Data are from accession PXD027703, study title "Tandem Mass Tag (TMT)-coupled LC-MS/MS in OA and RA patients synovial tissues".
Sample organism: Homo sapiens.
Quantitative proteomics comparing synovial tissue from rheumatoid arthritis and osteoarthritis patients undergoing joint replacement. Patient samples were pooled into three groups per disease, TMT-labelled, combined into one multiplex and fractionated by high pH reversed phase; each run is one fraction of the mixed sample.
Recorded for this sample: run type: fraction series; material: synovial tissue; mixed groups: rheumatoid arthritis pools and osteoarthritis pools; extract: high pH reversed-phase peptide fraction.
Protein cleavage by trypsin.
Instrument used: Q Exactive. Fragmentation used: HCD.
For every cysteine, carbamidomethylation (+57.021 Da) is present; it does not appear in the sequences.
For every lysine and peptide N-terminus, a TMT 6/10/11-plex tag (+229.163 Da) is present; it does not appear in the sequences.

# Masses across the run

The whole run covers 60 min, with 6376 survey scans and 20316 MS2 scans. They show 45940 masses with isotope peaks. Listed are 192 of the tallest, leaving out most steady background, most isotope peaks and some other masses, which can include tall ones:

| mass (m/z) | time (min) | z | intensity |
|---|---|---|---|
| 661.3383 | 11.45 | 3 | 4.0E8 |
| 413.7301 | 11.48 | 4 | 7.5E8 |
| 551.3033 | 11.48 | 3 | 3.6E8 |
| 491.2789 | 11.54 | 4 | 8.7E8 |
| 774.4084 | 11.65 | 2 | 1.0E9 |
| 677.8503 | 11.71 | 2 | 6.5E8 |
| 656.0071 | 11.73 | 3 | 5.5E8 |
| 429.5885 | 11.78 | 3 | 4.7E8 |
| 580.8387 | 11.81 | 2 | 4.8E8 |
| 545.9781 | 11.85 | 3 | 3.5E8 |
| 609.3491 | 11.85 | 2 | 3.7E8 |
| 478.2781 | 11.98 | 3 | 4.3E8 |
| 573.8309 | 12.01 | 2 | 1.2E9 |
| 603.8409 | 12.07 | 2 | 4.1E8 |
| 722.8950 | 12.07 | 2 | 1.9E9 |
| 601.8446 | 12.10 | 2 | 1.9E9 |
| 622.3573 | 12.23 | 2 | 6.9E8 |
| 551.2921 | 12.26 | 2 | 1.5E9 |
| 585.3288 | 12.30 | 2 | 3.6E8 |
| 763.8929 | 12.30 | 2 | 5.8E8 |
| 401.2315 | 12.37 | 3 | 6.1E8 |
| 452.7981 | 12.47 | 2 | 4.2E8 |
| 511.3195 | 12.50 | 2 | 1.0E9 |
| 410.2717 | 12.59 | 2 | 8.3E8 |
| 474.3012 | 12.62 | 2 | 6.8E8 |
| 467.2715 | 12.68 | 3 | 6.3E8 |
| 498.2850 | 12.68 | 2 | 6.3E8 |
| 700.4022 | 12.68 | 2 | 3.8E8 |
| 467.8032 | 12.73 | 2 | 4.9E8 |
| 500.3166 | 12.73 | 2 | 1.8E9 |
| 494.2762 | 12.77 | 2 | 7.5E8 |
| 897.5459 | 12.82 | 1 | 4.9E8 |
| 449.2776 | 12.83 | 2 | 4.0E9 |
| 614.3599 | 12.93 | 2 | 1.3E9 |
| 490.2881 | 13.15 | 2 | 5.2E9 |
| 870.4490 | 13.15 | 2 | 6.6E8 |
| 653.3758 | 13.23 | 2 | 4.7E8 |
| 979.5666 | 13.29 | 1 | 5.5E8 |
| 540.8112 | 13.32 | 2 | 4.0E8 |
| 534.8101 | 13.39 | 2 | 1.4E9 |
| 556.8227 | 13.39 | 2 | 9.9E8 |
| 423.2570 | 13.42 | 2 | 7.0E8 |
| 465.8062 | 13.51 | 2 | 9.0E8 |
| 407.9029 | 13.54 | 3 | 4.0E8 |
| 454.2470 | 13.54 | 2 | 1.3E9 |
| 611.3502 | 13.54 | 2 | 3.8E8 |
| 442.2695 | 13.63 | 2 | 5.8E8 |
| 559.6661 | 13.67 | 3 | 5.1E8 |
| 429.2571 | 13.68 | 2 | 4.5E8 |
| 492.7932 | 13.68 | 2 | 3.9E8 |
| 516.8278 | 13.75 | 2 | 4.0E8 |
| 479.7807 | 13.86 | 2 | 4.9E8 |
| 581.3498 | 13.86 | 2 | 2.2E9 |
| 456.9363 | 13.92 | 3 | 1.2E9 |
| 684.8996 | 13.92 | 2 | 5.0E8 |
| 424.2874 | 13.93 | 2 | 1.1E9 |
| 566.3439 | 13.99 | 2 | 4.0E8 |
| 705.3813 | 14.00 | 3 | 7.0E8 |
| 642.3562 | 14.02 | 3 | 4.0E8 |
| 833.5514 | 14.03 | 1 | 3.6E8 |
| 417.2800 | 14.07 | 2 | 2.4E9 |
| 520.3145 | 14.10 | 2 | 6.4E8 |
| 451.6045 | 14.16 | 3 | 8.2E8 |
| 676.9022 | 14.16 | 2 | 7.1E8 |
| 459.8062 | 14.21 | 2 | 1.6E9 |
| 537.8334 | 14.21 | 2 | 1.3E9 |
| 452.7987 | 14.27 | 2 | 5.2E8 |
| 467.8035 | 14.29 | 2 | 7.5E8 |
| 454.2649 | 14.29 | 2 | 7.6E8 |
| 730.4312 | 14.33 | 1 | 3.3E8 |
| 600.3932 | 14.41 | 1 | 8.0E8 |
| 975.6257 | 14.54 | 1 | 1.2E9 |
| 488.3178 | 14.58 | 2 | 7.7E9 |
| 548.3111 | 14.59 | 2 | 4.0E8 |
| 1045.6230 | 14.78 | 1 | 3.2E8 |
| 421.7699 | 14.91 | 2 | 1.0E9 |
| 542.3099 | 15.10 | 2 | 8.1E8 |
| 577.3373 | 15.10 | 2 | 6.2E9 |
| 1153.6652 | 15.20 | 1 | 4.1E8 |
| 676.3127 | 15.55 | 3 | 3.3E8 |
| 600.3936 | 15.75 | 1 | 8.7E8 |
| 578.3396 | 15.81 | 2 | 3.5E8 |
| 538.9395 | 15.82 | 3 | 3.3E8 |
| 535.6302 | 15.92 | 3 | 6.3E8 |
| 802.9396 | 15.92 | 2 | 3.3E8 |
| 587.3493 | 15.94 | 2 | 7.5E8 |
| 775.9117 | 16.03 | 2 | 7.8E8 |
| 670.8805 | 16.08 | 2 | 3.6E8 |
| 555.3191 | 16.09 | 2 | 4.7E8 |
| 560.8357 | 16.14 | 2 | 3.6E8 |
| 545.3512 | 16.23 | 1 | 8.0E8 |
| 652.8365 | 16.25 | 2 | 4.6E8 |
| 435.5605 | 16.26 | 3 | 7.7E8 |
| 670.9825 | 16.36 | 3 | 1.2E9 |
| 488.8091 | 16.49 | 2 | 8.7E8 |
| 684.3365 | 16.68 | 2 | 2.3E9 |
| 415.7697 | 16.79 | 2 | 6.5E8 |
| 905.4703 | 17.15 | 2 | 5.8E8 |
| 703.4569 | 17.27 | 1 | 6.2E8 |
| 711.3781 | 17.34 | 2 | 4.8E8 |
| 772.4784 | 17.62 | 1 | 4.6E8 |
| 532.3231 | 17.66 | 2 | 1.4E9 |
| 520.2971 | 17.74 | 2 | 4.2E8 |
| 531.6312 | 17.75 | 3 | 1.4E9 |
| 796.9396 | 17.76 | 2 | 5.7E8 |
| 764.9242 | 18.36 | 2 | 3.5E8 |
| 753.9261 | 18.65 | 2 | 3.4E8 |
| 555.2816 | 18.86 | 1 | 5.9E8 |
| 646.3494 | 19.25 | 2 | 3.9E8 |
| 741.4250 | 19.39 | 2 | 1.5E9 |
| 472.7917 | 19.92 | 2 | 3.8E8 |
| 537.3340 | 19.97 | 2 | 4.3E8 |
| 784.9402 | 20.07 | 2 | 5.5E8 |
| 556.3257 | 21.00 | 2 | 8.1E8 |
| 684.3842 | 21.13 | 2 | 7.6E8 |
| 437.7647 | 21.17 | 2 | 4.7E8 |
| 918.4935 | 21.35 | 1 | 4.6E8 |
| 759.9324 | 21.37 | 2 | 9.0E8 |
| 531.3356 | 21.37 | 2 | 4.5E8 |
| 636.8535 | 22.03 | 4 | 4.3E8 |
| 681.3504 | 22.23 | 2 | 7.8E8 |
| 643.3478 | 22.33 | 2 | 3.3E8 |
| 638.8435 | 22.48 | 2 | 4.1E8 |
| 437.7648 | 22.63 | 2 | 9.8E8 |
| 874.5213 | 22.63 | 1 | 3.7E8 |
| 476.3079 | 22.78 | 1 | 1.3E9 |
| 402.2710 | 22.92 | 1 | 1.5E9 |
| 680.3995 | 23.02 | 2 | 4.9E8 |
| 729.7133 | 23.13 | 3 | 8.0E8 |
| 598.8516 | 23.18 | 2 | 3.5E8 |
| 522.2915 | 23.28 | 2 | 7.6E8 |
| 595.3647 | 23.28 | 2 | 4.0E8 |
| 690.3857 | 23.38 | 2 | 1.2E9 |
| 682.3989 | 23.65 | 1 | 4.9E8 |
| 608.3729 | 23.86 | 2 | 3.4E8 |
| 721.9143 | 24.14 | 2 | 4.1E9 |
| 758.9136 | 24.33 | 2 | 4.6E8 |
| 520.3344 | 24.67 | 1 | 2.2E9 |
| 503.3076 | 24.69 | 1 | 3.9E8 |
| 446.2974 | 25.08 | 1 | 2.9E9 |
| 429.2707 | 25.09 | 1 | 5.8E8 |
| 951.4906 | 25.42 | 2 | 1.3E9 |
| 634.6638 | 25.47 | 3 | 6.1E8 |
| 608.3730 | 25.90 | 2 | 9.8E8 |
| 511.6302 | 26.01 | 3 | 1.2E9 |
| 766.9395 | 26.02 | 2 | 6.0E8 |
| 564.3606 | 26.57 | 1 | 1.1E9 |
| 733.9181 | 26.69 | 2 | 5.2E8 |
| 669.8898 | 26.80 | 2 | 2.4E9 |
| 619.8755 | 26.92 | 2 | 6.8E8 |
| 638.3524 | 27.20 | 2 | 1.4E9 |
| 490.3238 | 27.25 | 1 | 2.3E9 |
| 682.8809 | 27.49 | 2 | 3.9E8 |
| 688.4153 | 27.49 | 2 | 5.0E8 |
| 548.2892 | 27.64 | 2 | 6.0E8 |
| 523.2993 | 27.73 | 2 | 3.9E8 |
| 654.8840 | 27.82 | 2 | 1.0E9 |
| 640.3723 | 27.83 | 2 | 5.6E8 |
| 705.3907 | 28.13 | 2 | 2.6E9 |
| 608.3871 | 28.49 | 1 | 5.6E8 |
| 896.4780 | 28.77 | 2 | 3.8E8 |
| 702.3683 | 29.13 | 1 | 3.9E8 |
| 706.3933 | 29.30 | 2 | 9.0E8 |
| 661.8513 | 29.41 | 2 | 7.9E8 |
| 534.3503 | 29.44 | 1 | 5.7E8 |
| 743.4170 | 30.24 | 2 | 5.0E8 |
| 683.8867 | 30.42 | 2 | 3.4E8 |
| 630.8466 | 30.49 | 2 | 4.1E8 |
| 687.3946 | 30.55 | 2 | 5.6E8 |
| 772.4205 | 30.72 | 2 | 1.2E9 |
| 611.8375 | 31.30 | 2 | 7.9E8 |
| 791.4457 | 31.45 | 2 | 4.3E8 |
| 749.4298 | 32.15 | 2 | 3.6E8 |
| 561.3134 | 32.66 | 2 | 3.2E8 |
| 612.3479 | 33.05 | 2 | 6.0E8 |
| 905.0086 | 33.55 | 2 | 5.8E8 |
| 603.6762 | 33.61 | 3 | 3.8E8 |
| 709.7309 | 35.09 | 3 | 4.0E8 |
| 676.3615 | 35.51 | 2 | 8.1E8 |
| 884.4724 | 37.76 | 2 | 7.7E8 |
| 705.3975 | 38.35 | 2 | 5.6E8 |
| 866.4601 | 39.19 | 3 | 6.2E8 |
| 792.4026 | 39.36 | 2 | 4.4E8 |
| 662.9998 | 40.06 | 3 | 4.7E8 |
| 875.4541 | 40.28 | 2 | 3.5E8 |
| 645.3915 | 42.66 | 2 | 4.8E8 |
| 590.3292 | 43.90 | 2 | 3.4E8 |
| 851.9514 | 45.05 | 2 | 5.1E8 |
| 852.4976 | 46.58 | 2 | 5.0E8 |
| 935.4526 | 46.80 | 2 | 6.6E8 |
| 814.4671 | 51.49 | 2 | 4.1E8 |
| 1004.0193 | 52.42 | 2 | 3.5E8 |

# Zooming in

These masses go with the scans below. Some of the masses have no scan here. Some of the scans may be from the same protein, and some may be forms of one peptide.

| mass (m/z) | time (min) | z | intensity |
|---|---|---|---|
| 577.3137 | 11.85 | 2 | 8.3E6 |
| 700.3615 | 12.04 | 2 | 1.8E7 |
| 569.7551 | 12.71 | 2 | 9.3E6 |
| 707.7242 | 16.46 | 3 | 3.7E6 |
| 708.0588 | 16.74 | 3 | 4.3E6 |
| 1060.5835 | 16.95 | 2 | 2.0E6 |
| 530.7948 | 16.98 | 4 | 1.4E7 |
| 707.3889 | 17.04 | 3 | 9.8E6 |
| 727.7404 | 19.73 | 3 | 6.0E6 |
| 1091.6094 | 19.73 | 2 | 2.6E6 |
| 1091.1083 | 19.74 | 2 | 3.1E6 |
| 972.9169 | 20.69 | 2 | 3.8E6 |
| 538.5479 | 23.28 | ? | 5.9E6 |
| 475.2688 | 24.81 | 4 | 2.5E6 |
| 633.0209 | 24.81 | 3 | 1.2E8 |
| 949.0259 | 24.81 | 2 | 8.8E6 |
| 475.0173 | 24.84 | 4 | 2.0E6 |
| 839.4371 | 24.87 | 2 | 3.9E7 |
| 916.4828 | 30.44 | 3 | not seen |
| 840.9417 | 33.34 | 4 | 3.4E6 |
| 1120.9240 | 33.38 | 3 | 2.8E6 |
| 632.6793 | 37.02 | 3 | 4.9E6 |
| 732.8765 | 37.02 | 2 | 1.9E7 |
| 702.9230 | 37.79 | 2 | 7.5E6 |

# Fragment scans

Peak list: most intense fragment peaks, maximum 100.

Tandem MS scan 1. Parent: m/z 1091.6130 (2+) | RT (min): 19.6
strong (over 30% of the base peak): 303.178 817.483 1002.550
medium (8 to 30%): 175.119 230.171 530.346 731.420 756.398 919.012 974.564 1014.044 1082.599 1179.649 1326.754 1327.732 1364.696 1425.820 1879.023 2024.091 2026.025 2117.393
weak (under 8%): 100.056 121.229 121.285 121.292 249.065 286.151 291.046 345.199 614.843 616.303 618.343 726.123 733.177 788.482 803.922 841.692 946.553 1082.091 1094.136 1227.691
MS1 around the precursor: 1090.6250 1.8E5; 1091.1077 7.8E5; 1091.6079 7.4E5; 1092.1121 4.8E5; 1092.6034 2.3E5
Peak identities: 175.12 y1 | 230.17 whole tag | 286.15 y2-NH3 | 303.18 y2 | 345.20 b1 | 756.40 y7 | 817.48 b3 | 919.01 y15(2+) | 974.56 a5 | 1002.55 b5 | 1082.09 precursor-H2O(2+) | 1082.60 y10 | 1179.65 y11 | 1227.69 b7 | 1326.75 b8 | 1425.82 b9 | 1879.02 b14
Sequence: DKDGQPQVVPVAADQR selected as M+1
Match probability: 0.99
Source protein: Tenascin-X (TNXB, P22105)

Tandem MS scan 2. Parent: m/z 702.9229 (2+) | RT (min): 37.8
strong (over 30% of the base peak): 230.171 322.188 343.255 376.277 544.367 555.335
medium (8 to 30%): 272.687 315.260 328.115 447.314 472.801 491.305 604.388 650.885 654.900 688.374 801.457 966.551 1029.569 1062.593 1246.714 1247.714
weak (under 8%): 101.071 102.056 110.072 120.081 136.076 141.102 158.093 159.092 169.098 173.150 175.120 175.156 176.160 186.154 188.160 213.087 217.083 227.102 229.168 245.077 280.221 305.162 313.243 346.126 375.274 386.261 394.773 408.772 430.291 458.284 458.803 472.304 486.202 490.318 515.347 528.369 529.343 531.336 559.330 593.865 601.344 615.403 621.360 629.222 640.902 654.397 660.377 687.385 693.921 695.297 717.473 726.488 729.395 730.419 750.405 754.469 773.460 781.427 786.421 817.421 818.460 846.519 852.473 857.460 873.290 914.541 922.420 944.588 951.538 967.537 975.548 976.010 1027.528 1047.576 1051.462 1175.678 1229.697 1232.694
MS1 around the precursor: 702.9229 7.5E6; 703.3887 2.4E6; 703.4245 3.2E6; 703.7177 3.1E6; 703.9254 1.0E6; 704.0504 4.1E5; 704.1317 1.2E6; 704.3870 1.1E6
Peak identities: 102.06 imm. E | 230.17 whole tag | 315.26 a1 | 328.12 int. SEE-H2O | 343.26 b1 | 346.13 int. SEE | 376.28 y1 | 430.29 b2 | 491.31 y2 | 531.34 a3 | 559.33 b3 | 604.39 y3 | 660.38 a4 | 688.37 b4 | 693.92 precursor-H2O(2+) | 717.47 y4 | 773.46 a5 | 801.46 b5 | 846.52 y5 | 914.54 b6 | 1029.57 b7 | 1062.59 y7
Sequence: LSEELLDK
Match probability: 0.99
Source protein: Cytochrome P450 20A1 (CYP20A1, Q6UW02)

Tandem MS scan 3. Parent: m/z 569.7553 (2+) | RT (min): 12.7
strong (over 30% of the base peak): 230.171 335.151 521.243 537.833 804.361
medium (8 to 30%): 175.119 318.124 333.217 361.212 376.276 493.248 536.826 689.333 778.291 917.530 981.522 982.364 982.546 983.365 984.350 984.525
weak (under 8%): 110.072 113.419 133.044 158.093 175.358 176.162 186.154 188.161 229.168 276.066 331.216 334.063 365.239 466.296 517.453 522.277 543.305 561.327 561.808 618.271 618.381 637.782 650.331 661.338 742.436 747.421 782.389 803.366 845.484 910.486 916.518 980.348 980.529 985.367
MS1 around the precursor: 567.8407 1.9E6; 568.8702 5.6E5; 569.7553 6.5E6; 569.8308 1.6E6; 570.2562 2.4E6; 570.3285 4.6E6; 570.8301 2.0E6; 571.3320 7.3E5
Peak identities: 133.04 imm. C(cam) | 158.09 y1-NH3 | 175.12 y1 | 230.17 whole tag | 276.07 int. DC | 318.12 y2-NH3 | 333.22 a1 | 335.15 y2 | 361.21 b1 | 493.25 a2 | 521.24 b2 | 618.27 y5 | 661.34 a4 | 689.33 b4 | 804.36 b5
Sequence: MCPADCR
Match probability: 0.99
Source protein: Tenascin-X (TNXB, P22105)

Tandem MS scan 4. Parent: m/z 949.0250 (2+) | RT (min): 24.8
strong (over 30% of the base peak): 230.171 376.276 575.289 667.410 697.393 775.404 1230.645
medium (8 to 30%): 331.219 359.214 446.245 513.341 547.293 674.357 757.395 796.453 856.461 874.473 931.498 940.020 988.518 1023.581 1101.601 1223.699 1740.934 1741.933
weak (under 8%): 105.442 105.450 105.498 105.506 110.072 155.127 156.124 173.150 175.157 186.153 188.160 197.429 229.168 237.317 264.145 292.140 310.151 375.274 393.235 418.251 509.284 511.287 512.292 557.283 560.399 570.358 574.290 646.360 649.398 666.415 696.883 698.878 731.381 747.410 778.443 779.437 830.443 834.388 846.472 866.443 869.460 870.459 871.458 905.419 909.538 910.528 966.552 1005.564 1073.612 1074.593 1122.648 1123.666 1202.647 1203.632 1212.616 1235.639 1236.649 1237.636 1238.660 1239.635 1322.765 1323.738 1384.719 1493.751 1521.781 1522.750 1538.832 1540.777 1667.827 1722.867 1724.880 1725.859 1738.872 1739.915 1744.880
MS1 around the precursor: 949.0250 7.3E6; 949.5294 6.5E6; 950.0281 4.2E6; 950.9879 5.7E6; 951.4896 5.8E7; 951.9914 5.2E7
Peak identities: 110.07 imm. H | 230.17 whole tag | 292.14 int. PGH | 331.22 a1 | 359.21 b1 | 376.28 y1 | 418.25 a2 | 446.25 b2 | 512.29 y8(2+) | 513.34 y2 | 547.29 a3 | 557.28 b3-H2O | 570.36 y3 | 575.29 b3 | 646.36 a4 | 649.40 y4-H2O | 667.41 y4 | 674.36 b4 | 747.41 a5 | 757.40 b5-H2O | 775.40 b5 | 778.44 y5-H2O | 796.45 y5 | 856.46 b6-H2O | 874.47 b6 | 909.54 y6 | 931.50 b7 | 940.02 precursor-H2O(2+) | 966.55 y7 | 988.52 b8 | 1005.56 y8-H2O | 1023.58 y8 | 1073.61 a9 | 1101.60 b9 | 1122.65 y9 | 1202.65 a10 | 1223.70 y10 | 1230.65 b10 | 1322.77 y11 | 1384.72 b12 | 1521.78 b13 | 1538.83 y13
Sequence: ESEVTVGGLEPGHK
Match probability: 0.99
Source protein: Tenascin-X (TNXB, P22105)

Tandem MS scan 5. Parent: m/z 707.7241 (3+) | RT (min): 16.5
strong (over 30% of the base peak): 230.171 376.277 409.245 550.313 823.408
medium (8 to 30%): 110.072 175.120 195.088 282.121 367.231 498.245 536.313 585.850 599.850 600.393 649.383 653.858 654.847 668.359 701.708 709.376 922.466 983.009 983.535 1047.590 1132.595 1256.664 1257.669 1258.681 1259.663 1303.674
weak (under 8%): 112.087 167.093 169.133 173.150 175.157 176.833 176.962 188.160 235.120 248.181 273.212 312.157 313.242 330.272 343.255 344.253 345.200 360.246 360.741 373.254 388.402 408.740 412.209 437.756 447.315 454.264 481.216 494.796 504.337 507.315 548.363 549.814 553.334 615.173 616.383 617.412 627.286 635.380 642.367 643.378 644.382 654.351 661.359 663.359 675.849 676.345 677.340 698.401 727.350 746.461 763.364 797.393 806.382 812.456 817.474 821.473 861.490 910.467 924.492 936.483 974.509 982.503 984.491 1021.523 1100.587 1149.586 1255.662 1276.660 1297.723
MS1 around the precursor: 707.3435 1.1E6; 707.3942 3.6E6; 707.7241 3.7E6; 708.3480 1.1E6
Peak identities: 110.07 imm. H | 112.09 imm. R-NH3 | 175.12 y1 | 230.17 whole tag | 345.20 b1 | 409.25 b3(2+) | 412.21 y7(2+) | 437.76 b4(2+) | 481.22 y4-NH3 | 498.25 y4 | 550.31 b6(2+) | 599.85 b7(2+) | 627.29 y5 | 649.38 b8(2+) | 701.71 precursor-NH3(3+) | 806.38 y7-NH3 | 817.47 b3 | 823.41 y7 | 922.47 y8 | 1021.52 y9 | 1132.60 y10-NH3 | 1149.59 y10 | 1303.67 y12
Sequence: DKDGPQVVPVEGHER selected as M+1
Match probability: 0.99
Source protein: Tenascin-X (TNXB, P22105)

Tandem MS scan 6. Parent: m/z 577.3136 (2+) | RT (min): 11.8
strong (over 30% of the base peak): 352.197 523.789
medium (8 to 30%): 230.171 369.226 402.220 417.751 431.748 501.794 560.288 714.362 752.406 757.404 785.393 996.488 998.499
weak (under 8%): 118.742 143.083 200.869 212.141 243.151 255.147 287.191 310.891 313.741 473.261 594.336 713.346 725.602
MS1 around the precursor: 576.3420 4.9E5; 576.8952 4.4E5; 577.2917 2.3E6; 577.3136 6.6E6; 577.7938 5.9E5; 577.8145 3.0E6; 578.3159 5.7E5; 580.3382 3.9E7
Peak identities: 230.17 whole tag | 255.15 y2-NH3 | 287.19 b1 | 352.20 y3-NH3 | 369.23 y3 | 402.22 b2 | 473.26 b3 | 560.29 b4 | 594.34 y6 | 714.36 b6 | 752.41 y8 | 757.40 a7 | 785.39 b7
Sequence: GDASPGAPPR
Match probability: 0.99
Source protein: Tenascin-X (TNXB, P22105)

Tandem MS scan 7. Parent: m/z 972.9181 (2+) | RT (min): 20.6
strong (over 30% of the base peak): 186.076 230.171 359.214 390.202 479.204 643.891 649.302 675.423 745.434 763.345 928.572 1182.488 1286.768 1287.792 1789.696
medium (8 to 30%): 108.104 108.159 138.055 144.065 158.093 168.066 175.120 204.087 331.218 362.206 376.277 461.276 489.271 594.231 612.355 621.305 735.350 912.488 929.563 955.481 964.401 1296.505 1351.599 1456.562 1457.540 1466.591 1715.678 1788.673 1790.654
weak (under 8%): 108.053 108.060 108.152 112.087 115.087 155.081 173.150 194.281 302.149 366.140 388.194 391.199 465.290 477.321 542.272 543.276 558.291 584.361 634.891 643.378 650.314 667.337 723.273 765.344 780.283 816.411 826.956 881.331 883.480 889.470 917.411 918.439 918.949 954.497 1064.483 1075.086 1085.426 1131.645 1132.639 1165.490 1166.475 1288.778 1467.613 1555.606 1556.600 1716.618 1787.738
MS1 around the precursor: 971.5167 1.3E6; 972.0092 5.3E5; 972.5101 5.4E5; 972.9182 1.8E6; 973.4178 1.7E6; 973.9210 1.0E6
Peak identities: 112.09 imm. R-NH3 | 158.09 y1-NH3 | 175.12 y1 | 230.17 whole tag | 302.15 y3-NH3 | 362.21 a1 | 390.20 b1 | 461.28 a2 | 479.20 y4 | 489.27 b2 | 594.23 y5 | 621.31 a3 | 649.30 b3 | 723.27 y6 | 735.35 a4 | 763.35 b4 | 780.28 y7 | 881.33 y8 | 917.41 b6 | 964.40 precursor-NH3(2+) | 1064.48 b7 | 1085.43 y10 | 1182.49 y11 | 1351.60 b10 | 1456.56 y13
Sequence: CVCNPGFTGEDCGSR
Match probability: 0.99
Source protein: Tenascin-X (TNXB, P22105)

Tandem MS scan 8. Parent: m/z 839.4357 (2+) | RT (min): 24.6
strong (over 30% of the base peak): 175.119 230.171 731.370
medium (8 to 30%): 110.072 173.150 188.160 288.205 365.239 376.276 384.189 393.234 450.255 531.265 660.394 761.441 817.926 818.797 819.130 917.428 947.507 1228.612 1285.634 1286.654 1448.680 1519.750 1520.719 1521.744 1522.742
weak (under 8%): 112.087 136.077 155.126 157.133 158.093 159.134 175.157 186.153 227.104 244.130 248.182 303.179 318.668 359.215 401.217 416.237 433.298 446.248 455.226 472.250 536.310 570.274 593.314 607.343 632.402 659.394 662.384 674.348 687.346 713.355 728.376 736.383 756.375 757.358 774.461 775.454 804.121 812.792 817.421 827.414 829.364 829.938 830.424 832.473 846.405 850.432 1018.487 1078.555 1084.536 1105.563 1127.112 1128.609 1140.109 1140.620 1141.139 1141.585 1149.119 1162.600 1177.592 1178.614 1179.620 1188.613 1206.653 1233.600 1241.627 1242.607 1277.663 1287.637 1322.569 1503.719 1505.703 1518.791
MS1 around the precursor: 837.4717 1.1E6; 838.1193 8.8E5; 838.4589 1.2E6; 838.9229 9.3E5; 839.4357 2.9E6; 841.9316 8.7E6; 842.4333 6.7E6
Peak identities: 112.09 imm. R-NH3 | 136.08 imm. Y | 158.09 y1-NH3 | 175.12 y1 | 230.17 whole tag | 365.24 a1 | 384.19 y3-NH3 | 393.23 b1 | 401.22 y3 | 450.26 b2 | 455.23 y4-NH3 | 472.25 y4 | 632.40 a4 | 660.39 b4 | 674.35 y6 | 713.36 y7-H2O | 731.37 y7 | 761.44 b5 | 829.36 y8-NH3 | 830.42 precursor-H2O(2+) | 832.47 b6 | 846.41 y8 | 917.43 y9 | 947.51 b7 | 1018.49 y10 | 1105.56 b9 | 1188.61 b10-H2O | 1228.61 y12 | 1277.66 b11 | 1285.63 y13
Sequence: YGPLTADGTTAPER
Match probability: 0.99
Source protein: Tenascin-X (TNXB, P22105)

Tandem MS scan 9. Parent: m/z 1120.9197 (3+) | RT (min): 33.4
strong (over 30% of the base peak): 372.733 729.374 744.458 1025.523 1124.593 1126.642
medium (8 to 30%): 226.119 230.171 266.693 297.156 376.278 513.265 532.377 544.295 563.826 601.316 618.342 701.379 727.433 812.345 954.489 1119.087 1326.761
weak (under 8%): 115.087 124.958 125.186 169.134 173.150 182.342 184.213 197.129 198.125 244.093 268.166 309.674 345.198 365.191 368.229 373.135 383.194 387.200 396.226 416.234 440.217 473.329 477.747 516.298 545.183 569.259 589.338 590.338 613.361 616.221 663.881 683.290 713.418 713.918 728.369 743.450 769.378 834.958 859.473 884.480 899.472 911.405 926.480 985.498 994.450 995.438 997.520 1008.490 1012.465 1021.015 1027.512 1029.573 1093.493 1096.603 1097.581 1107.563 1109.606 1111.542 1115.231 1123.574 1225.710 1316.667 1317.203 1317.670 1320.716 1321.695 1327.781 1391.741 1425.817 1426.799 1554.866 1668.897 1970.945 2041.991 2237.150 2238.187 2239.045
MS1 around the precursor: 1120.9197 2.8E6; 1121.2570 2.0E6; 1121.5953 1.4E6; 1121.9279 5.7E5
Peak identities: 169.13 int. VP-CO | 197.13 int. VP | 198.13 int. QP-CO | 226.12 int. QP | 230.17 whole tag | 244.09 int. EN | 266.69 y2(2+) | 268.17 int. AVP | 297.16 int. PQA | 345.20 b1 | 372.73 y4(2+) | 373.14 int. ENE | 376.28 y1 | 383.19 int. PGLD | 396.23 int. PQAV | 416.23 b2 | 440.22 int. PVAGD | 516.30 a3 | 532.38 y2 | 544.30 b3 | 563.83 y8(2+) | 569.26 int. PVAGDE | 601.32 b4 | 613.36 y9(2+) | 663.88 y10(2+) | 701.38 a5 | 713.42 y11(2+) | 727.43 y4-NH3 | 729.37 b5 | 744.46 y4 | 834.96 y13(2+) | 859.47 y5 | 899.47 y14(2+) | 954.49 b7 | 985.50 y16(2+) | 1008.49 b8-NH3 | 1021.02 y17(2+) | 1025.52 b8 | 1029.57 y7 | 1096.60 a9 | 1107.56 b9-NH3 | 1109.61 y8-NH3 | 1115.23 precursor-NH3(3+) | 1119.09 y19(2+) | 1124.59 b9 | 1126.64 y8 | 1225.71 y9 | 1320.72 b11 | 1326.76 y10 | 1391.74 b12 | 1425.82 y11 | 1554.87 y12 | 1668.90 y13 | 2237.15 y19
Sequence: DAQGQPQAVPVAGDENEVTVPGLDPDRK
Match probability: 0.99
Source protein: Tenascin-X (TNXB, P22105)

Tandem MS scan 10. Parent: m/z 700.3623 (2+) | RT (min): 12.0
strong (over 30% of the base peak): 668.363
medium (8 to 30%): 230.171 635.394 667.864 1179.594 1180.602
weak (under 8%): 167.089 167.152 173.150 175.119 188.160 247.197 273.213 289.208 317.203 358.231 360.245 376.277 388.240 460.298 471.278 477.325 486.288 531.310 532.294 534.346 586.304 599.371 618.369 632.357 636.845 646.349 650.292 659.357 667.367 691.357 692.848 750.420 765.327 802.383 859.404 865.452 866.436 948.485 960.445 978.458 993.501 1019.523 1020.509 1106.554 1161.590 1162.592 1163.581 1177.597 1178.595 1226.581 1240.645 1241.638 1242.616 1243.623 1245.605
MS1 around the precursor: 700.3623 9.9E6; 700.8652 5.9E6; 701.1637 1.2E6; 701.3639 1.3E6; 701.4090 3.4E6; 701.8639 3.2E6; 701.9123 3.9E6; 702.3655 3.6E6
Peak identities: 230.17 whole tag | 289.21 a1 | 317.20 b1 | 360.25 a2 | 376.28 y1 | 388.24 b2 | 460.30 y2-NH3 | 471.28 b3-CH4SO | 477.33 y2 | 534.35 y3 | 586.30 b4-CH4SO | 618.37 y4-NH3 | 635.39 y4 | 668.36 precursor-CH4SO(2+) | 691.36 precursor-H2O(2+) | 750.42 y5 | 765.33 b5 | 802.38 b6-CH4SO | 859.40 b7-CH4SO | 865.45 y6 | 948.49 y7-CH4SO | 960.45 b8-CH4SO | 1019.52 y8-CH4SO
Sequence: SAM(+15.99)DDTGTK
Match probability: 0.99
Source protein: Tenascin-X (TNXB, P22105)

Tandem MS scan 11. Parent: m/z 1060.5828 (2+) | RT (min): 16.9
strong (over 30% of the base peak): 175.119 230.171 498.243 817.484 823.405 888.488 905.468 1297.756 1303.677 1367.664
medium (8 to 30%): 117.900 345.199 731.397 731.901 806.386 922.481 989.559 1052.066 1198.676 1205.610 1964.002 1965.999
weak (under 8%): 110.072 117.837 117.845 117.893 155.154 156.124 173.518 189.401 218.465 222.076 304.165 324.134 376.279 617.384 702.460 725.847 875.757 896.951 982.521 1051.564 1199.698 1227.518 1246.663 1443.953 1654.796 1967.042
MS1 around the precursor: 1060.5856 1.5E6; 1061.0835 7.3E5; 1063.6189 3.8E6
Peak identities: 110.07 imm. H | 175.12 y1 | 230.17 whole tag | 304.17 y2 | 324.13 int. EGH | 345.20 b1 | 498.24 y4 | 702.46 b2 | 806.39 y7-NH3 | 817.48 b3 | 823.41 y7 | 888.49 y14(2+) | 922.48 y8 | 1051.56 precursor-H2O(2+) | 1052.07 precursor-NH3(2+) | 1198.68 b7 | 1246.66 y11 | 1297.76 b8 | 1303.68 y12
Sequence: DKDGPQVVPVEGHER
Match probability: 0.99
Source protein: Tenascin-X (TNXB, P22105)

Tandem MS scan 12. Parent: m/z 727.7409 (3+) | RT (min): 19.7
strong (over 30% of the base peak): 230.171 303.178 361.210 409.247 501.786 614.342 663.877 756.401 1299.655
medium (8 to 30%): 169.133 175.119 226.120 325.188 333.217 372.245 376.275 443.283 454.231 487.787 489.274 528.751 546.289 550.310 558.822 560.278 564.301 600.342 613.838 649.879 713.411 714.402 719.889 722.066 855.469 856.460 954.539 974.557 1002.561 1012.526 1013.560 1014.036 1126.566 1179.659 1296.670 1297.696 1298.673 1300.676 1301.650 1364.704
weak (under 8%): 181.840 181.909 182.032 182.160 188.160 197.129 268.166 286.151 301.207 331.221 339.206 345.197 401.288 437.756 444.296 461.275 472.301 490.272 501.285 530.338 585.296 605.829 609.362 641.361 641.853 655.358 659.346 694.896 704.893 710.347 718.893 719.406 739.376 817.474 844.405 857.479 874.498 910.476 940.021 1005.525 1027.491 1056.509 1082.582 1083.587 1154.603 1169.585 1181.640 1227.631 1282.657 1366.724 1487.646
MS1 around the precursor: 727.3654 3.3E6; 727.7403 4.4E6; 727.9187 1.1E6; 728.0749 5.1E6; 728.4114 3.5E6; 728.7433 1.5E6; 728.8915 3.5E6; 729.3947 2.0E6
Peak identities: 169.13 int. VP-CO | 175.12 y1 | 197.13 int. VP | 226.12 int. QP | 230.17 whole tag | 268.17 int. PVA | 286.15 y2-NH3 | 303.18 y2 | 325.19 int. PQV | 339.21 int. PVAA | 345.20 b1 | 409.25 b3(2+) | 437.76 b4(2+) | 454.23 int. PVAAD | 501.79 b5(2+) | 550.31 b6(2+) | 560.28 y5 | 605.83 b7-NH3(2+) | 614.34 b7(2+) | 655.36 b8-NH3(2+) | 659.35 y6 | 663.88 b8(2+) | 704.89 b9-NH3(2+) | 713.41 b9(2+) | 722.07 precursor-NH3(3+) | 739.38 y7-NH3 | 756.40 y7 | 817.47 b3 | 855.47 y8 | 857.48 b4-NH3 | 874.50 b4 | 940.02 b14(2+) | 954.54 y9 | 1002.56 b5 | 1082.58 y10 | 1083.59 y10 13C | 1179.66 y11
Sequence: DKDGQPQVVPVAADQR
Match probability: 0.99
Source protein: Tenascin-X (TNXB, P22105)

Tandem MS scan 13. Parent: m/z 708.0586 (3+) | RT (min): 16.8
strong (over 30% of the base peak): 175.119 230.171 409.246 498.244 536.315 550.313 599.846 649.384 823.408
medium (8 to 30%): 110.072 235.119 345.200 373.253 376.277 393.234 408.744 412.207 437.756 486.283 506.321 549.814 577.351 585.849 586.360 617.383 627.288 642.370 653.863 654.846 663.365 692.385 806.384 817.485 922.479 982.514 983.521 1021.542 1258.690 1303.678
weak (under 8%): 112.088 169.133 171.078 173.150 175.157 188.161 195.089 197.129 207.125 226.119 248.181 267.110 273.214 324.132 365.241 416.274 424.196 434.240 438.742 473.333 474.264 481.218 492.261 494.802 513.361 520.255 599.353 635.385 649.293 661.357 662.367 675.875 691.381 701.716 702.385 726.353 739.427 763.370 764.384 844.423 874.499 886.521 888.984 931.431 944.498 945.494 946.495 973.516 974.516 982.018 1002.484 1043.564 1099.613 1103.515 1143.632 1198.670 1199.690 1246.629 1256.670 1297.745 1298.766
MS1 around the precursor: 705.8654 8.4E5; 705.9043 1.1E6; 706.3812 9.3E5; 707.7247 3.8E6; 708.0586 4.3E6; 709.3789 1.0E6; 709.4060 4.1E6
Peak identities: 110.07 imm. H | 112.09 imm. R-NH3 | 169.13 int. VP-CO | 175.12 y1 | 195.09 int. GH | 197.13 int. VP | 226.12 int. PQ | 230.17 whole tag | 267.11 int. HE | 324.13 int. EGH | 345.20 b1 | 409.25 b3(2+) | 412.21 y7(2+) | 424.20 y3-NH3 | 437.76 b4(2+) | 481.22 y4-NH3 | 486.28 b5(2+) | 498.24 y4 | 520.26 int. PVEGH | 550.31 b6(2+) | 599.85 b7(2+) | 627.29 y5 | 649.29 int. PVEGHE | 649.38 b8(2+) | 701.72 precursor-NH3(3+) | 726.35 y6 | 806.38 y7-NH3 | 817.49 b3 | 823.41 y7 | 874.50 b4 | 922.48 y8 | 973.52 b14(2+) | 1021.54 y9 | 1099.61 b6 | 1297.75 b8 | 1303.68 y12
Sequence: DKDGPQVVPVEGHER selected as M+2
Match probability: 0.99
Source protein: Tenascin-X (TNXB, P22105)

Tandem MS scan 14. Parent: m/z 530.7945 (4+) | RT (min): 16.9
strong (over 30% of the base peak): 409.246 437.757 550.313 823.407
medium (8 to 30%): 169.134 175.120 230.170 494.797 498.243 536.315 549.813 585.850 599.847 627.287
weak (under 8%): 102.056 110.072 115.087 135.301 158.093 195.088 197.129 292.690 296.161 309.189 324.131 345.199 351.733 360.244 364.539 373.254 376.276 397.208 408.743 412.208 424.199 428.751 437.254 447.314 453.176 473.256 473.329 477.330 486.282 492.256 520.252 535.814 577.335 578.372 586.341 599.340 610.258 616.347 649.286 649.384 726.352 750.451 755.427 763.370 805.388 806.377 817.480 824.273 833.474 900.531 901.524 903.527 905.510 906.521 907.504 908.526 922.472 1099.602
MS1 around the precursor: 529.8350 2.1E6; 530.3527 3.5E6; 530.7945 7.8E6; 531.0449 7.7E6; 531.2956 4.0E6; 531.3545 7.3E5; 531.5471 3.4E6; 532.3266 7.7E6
The same neutral mass as scan 11, at another charge and at about the same time. Recurring here: that scan's b1, b3, y1, y4, y7 and y8.
Peak identities: 102.06 imm. E | 110.07 imm. H | 158.09 y1-NH3 | 169.13 int. VP-CO | 175.12 y1 | 195.09 int. GH | 197.13 int. VP | 230.17 whole tag | 324.13 int. EGH | 345.20 b1 | 351.73 b2(2+) | 409.25 b3(2+) | 412.21 y7(2+) | 424.20 y3-NH3 | 428.75 b4-H2O(2+) | 437.76 b4(2+) | 453.18 int. EGHE | 486.28 b5(2+) | 498.24 y4 | 520.25 int. PVEGH | 550.31 b6(2+) | 599.85 b7(2+) | 610.26 y5-NH3 | 627.29 y5 | 649.38 b8(2+) | 726.35 y6 | 805.39 y7-H2O | 806.38 y7-NH3 | 817.48 b3 | 823.41 y7 | 922.47 y8
Sequence: DKDGPQVVPVEGHER
Match probability: 0.99
Source protein: Tenascin-X (TNXB, P22105)

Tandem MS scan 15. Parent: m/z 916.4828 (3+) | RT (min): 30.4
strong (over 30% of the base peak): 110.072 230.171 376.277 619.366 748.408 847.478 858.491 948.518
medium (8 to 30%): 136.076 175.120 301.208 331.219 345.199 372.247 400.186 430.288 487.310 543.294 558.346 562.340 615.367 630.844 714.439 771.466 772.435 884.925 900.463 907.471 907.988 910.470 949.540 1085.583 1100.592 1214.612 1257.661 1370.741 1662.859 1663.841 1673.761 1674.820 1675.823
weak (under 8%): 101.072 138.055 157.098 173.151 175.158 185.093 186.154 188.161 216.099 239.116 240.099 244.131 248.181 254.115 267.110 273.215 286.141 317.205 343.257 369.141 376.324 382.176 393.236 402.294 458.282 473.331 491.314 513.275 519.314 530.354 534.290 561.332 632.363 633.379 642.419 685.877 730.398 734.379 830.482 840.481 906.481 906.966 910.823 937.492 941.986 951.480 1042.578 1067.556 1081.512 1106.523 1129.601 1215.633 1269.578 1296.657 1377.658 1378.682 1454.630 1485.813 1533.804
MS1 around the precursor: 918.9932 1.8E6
Peak identities: 101.07 imm. Q | 110.07 imm. H | 136.08 imm. Y | 157.10 int. VG | 185.09 int. SP | 216.10 int. SQ | 230.17 whole tag | 239.12 int. HT | 244.13 int. VGS | 267.11 int. EH | 286.14 int. VEG | 331.22 b1 | 376.28 y1 | 400.19 int. PSSQ | 402.29 a2 | 430.29 b2 | 487.31 b3 | 530.35 a4 | 534.29 y8-H2O(2+) | 543.29 y8(2+) | 558.35 b4 | 562.34 y3 | 615.37 b5 | 619.37 y4 | 714.44 b6 | 730.40 y5-H2O | 748.41 y5 | 771.47 b7 | 840.48 b8-H2O | 847.48 y6 | 858.49 b8 | 900.46 b16(2+) | 910.47 precursor-H2O(3+) | 941.99 b17-H2O(2+) | 948.52 y7 | 1042.58 b10 | 1067.56 y8-H2O | 1085.58 y8 | 1129.60 b11 | 1214.61 y9 | 1257.66 b12 | 1370.74 b13 | 1533.80 b14 | 1662.86 b15
Sequence: TVGAGVGSPSSQLYEHTVEGGEK
Match probability: 0.99
Source protein: Tenascin-X (TNXB, P22105)

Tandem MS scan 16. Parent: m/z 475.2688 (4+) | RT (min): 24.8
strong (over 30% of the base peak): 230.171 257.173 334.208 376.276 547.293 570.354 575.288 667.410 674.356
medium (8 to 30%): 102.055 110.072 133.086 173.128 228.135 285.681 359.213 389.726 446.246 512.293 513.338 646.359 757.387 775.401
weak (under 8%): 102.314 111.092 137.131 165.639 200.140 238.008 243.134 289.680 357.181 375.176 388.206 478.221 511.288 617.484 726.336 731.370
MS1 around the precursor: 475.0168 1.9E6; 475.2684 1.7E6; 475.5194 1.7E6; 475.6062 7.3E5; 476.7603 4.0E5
Peak identities: 102.06 imm. E | 110.07 imm. H | 228.14 int. GGL | 230.17 whole tag | 243.13 int. LE | 257.17 y2(2+) | 285.68 y3(2+) | 334.21 y4(2+) | 359.21 b1 | 376.28 y1 | 389.73 y5-H2O(2+) | 446.25 b2 | 512.29 y8(2+) | 513.34 y2 | 547.29 a3 | 570.35 y3 | 575.29 b3 | 646.36 a4 | 667.41 y4 | 674.36 b4 | 757.39 b5-H2O | 775.40 b5
Sequence: ESEVTVGGLEPGHK selected as M+1
Match probability: 0.99
Source protein: Tenascin-X (TNXB, P22105)

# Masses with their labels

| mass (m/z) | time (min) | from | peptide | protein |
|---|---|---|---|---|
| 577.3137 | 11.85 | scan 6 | GDASPGAPPR | TNXB |
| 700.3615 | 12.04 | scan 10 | SAM(+15.99)DDTGTK | TNXB |
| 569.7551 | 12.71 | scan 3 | MCPADCR | TNXB |
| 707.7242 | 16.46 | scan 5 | DKDGPQVVPVEGHER selected as M+1 | TNXB |
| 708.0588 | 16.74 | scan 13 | DKDGPQVVPVEGHER selected as M+2 | TNXB |
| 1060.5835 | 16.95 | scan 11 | DKDGPQVVPVEGHER | TNXB |
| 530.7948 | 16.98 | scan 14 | DKDGPQVVPVEGHER | TNXB |
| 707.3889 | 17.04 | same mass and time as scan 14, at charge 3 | DKDGPQVVPVEGHER | TNXB |
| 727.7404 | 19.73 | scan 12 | DKDGQPQVVPVAADQR | TNXB |
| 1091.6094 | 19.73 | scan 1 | DKDGQPQVVPVAADQR selected as M+1 | TNXB |
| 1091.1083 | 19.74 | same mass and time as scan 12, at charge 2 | DKDGQPQVVPVAADQR | TNXB |
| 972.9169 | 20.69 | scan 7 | CVCNPGFTGEDCGSR | TNXB |
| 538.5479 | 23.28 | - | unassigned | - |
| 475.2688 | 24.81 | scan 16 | ESEVTVGGLEPGHK selected as M+1 | TNXB |
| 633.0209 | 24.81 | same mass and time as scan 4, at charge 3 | ESEVTVGGLEPGHK | TNXB |
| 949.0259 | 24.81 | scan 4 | ESEVTVGGLEPGHK | TNXB |
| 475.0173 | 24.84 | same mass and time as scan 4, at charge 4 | ESEVTVGGLEPGHK | TNXB |
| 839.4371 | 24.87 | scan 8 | YGPLTADGTTAPER | TNXB |
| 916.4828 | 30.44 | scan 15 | TVGAGVGSPSSQLYEHTVEGGEK | TNXB |
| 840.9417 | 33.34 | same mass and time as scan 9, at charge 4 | DAQGQPQAVPVAGDENEVTVPGLDPDRK | TNXB |
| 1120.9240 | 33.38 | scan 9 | DAQGQPQAVPVAGDENEVTVPGLDPDRK | TNXB |
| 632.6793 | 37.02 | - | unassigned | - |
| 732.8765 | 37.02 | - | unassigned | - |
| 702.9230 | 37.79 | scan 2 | LSEELLDK | CYP20A1 |

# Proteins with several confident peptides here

- Scans 1, 3, 4, 5, 6, 7, 8, 9, 10, 11, 12, 13, 14, 15 and 16: 10 peptides of Tenascin-X (TNXB, P22105). These scans cover residues 47-69, 512-526, 651-657, 1236-1249, 1297-1324, 1422-1435, 1510-1525, 1667-1676, 1710-1724 and 1763-1771 of its 4244 residues.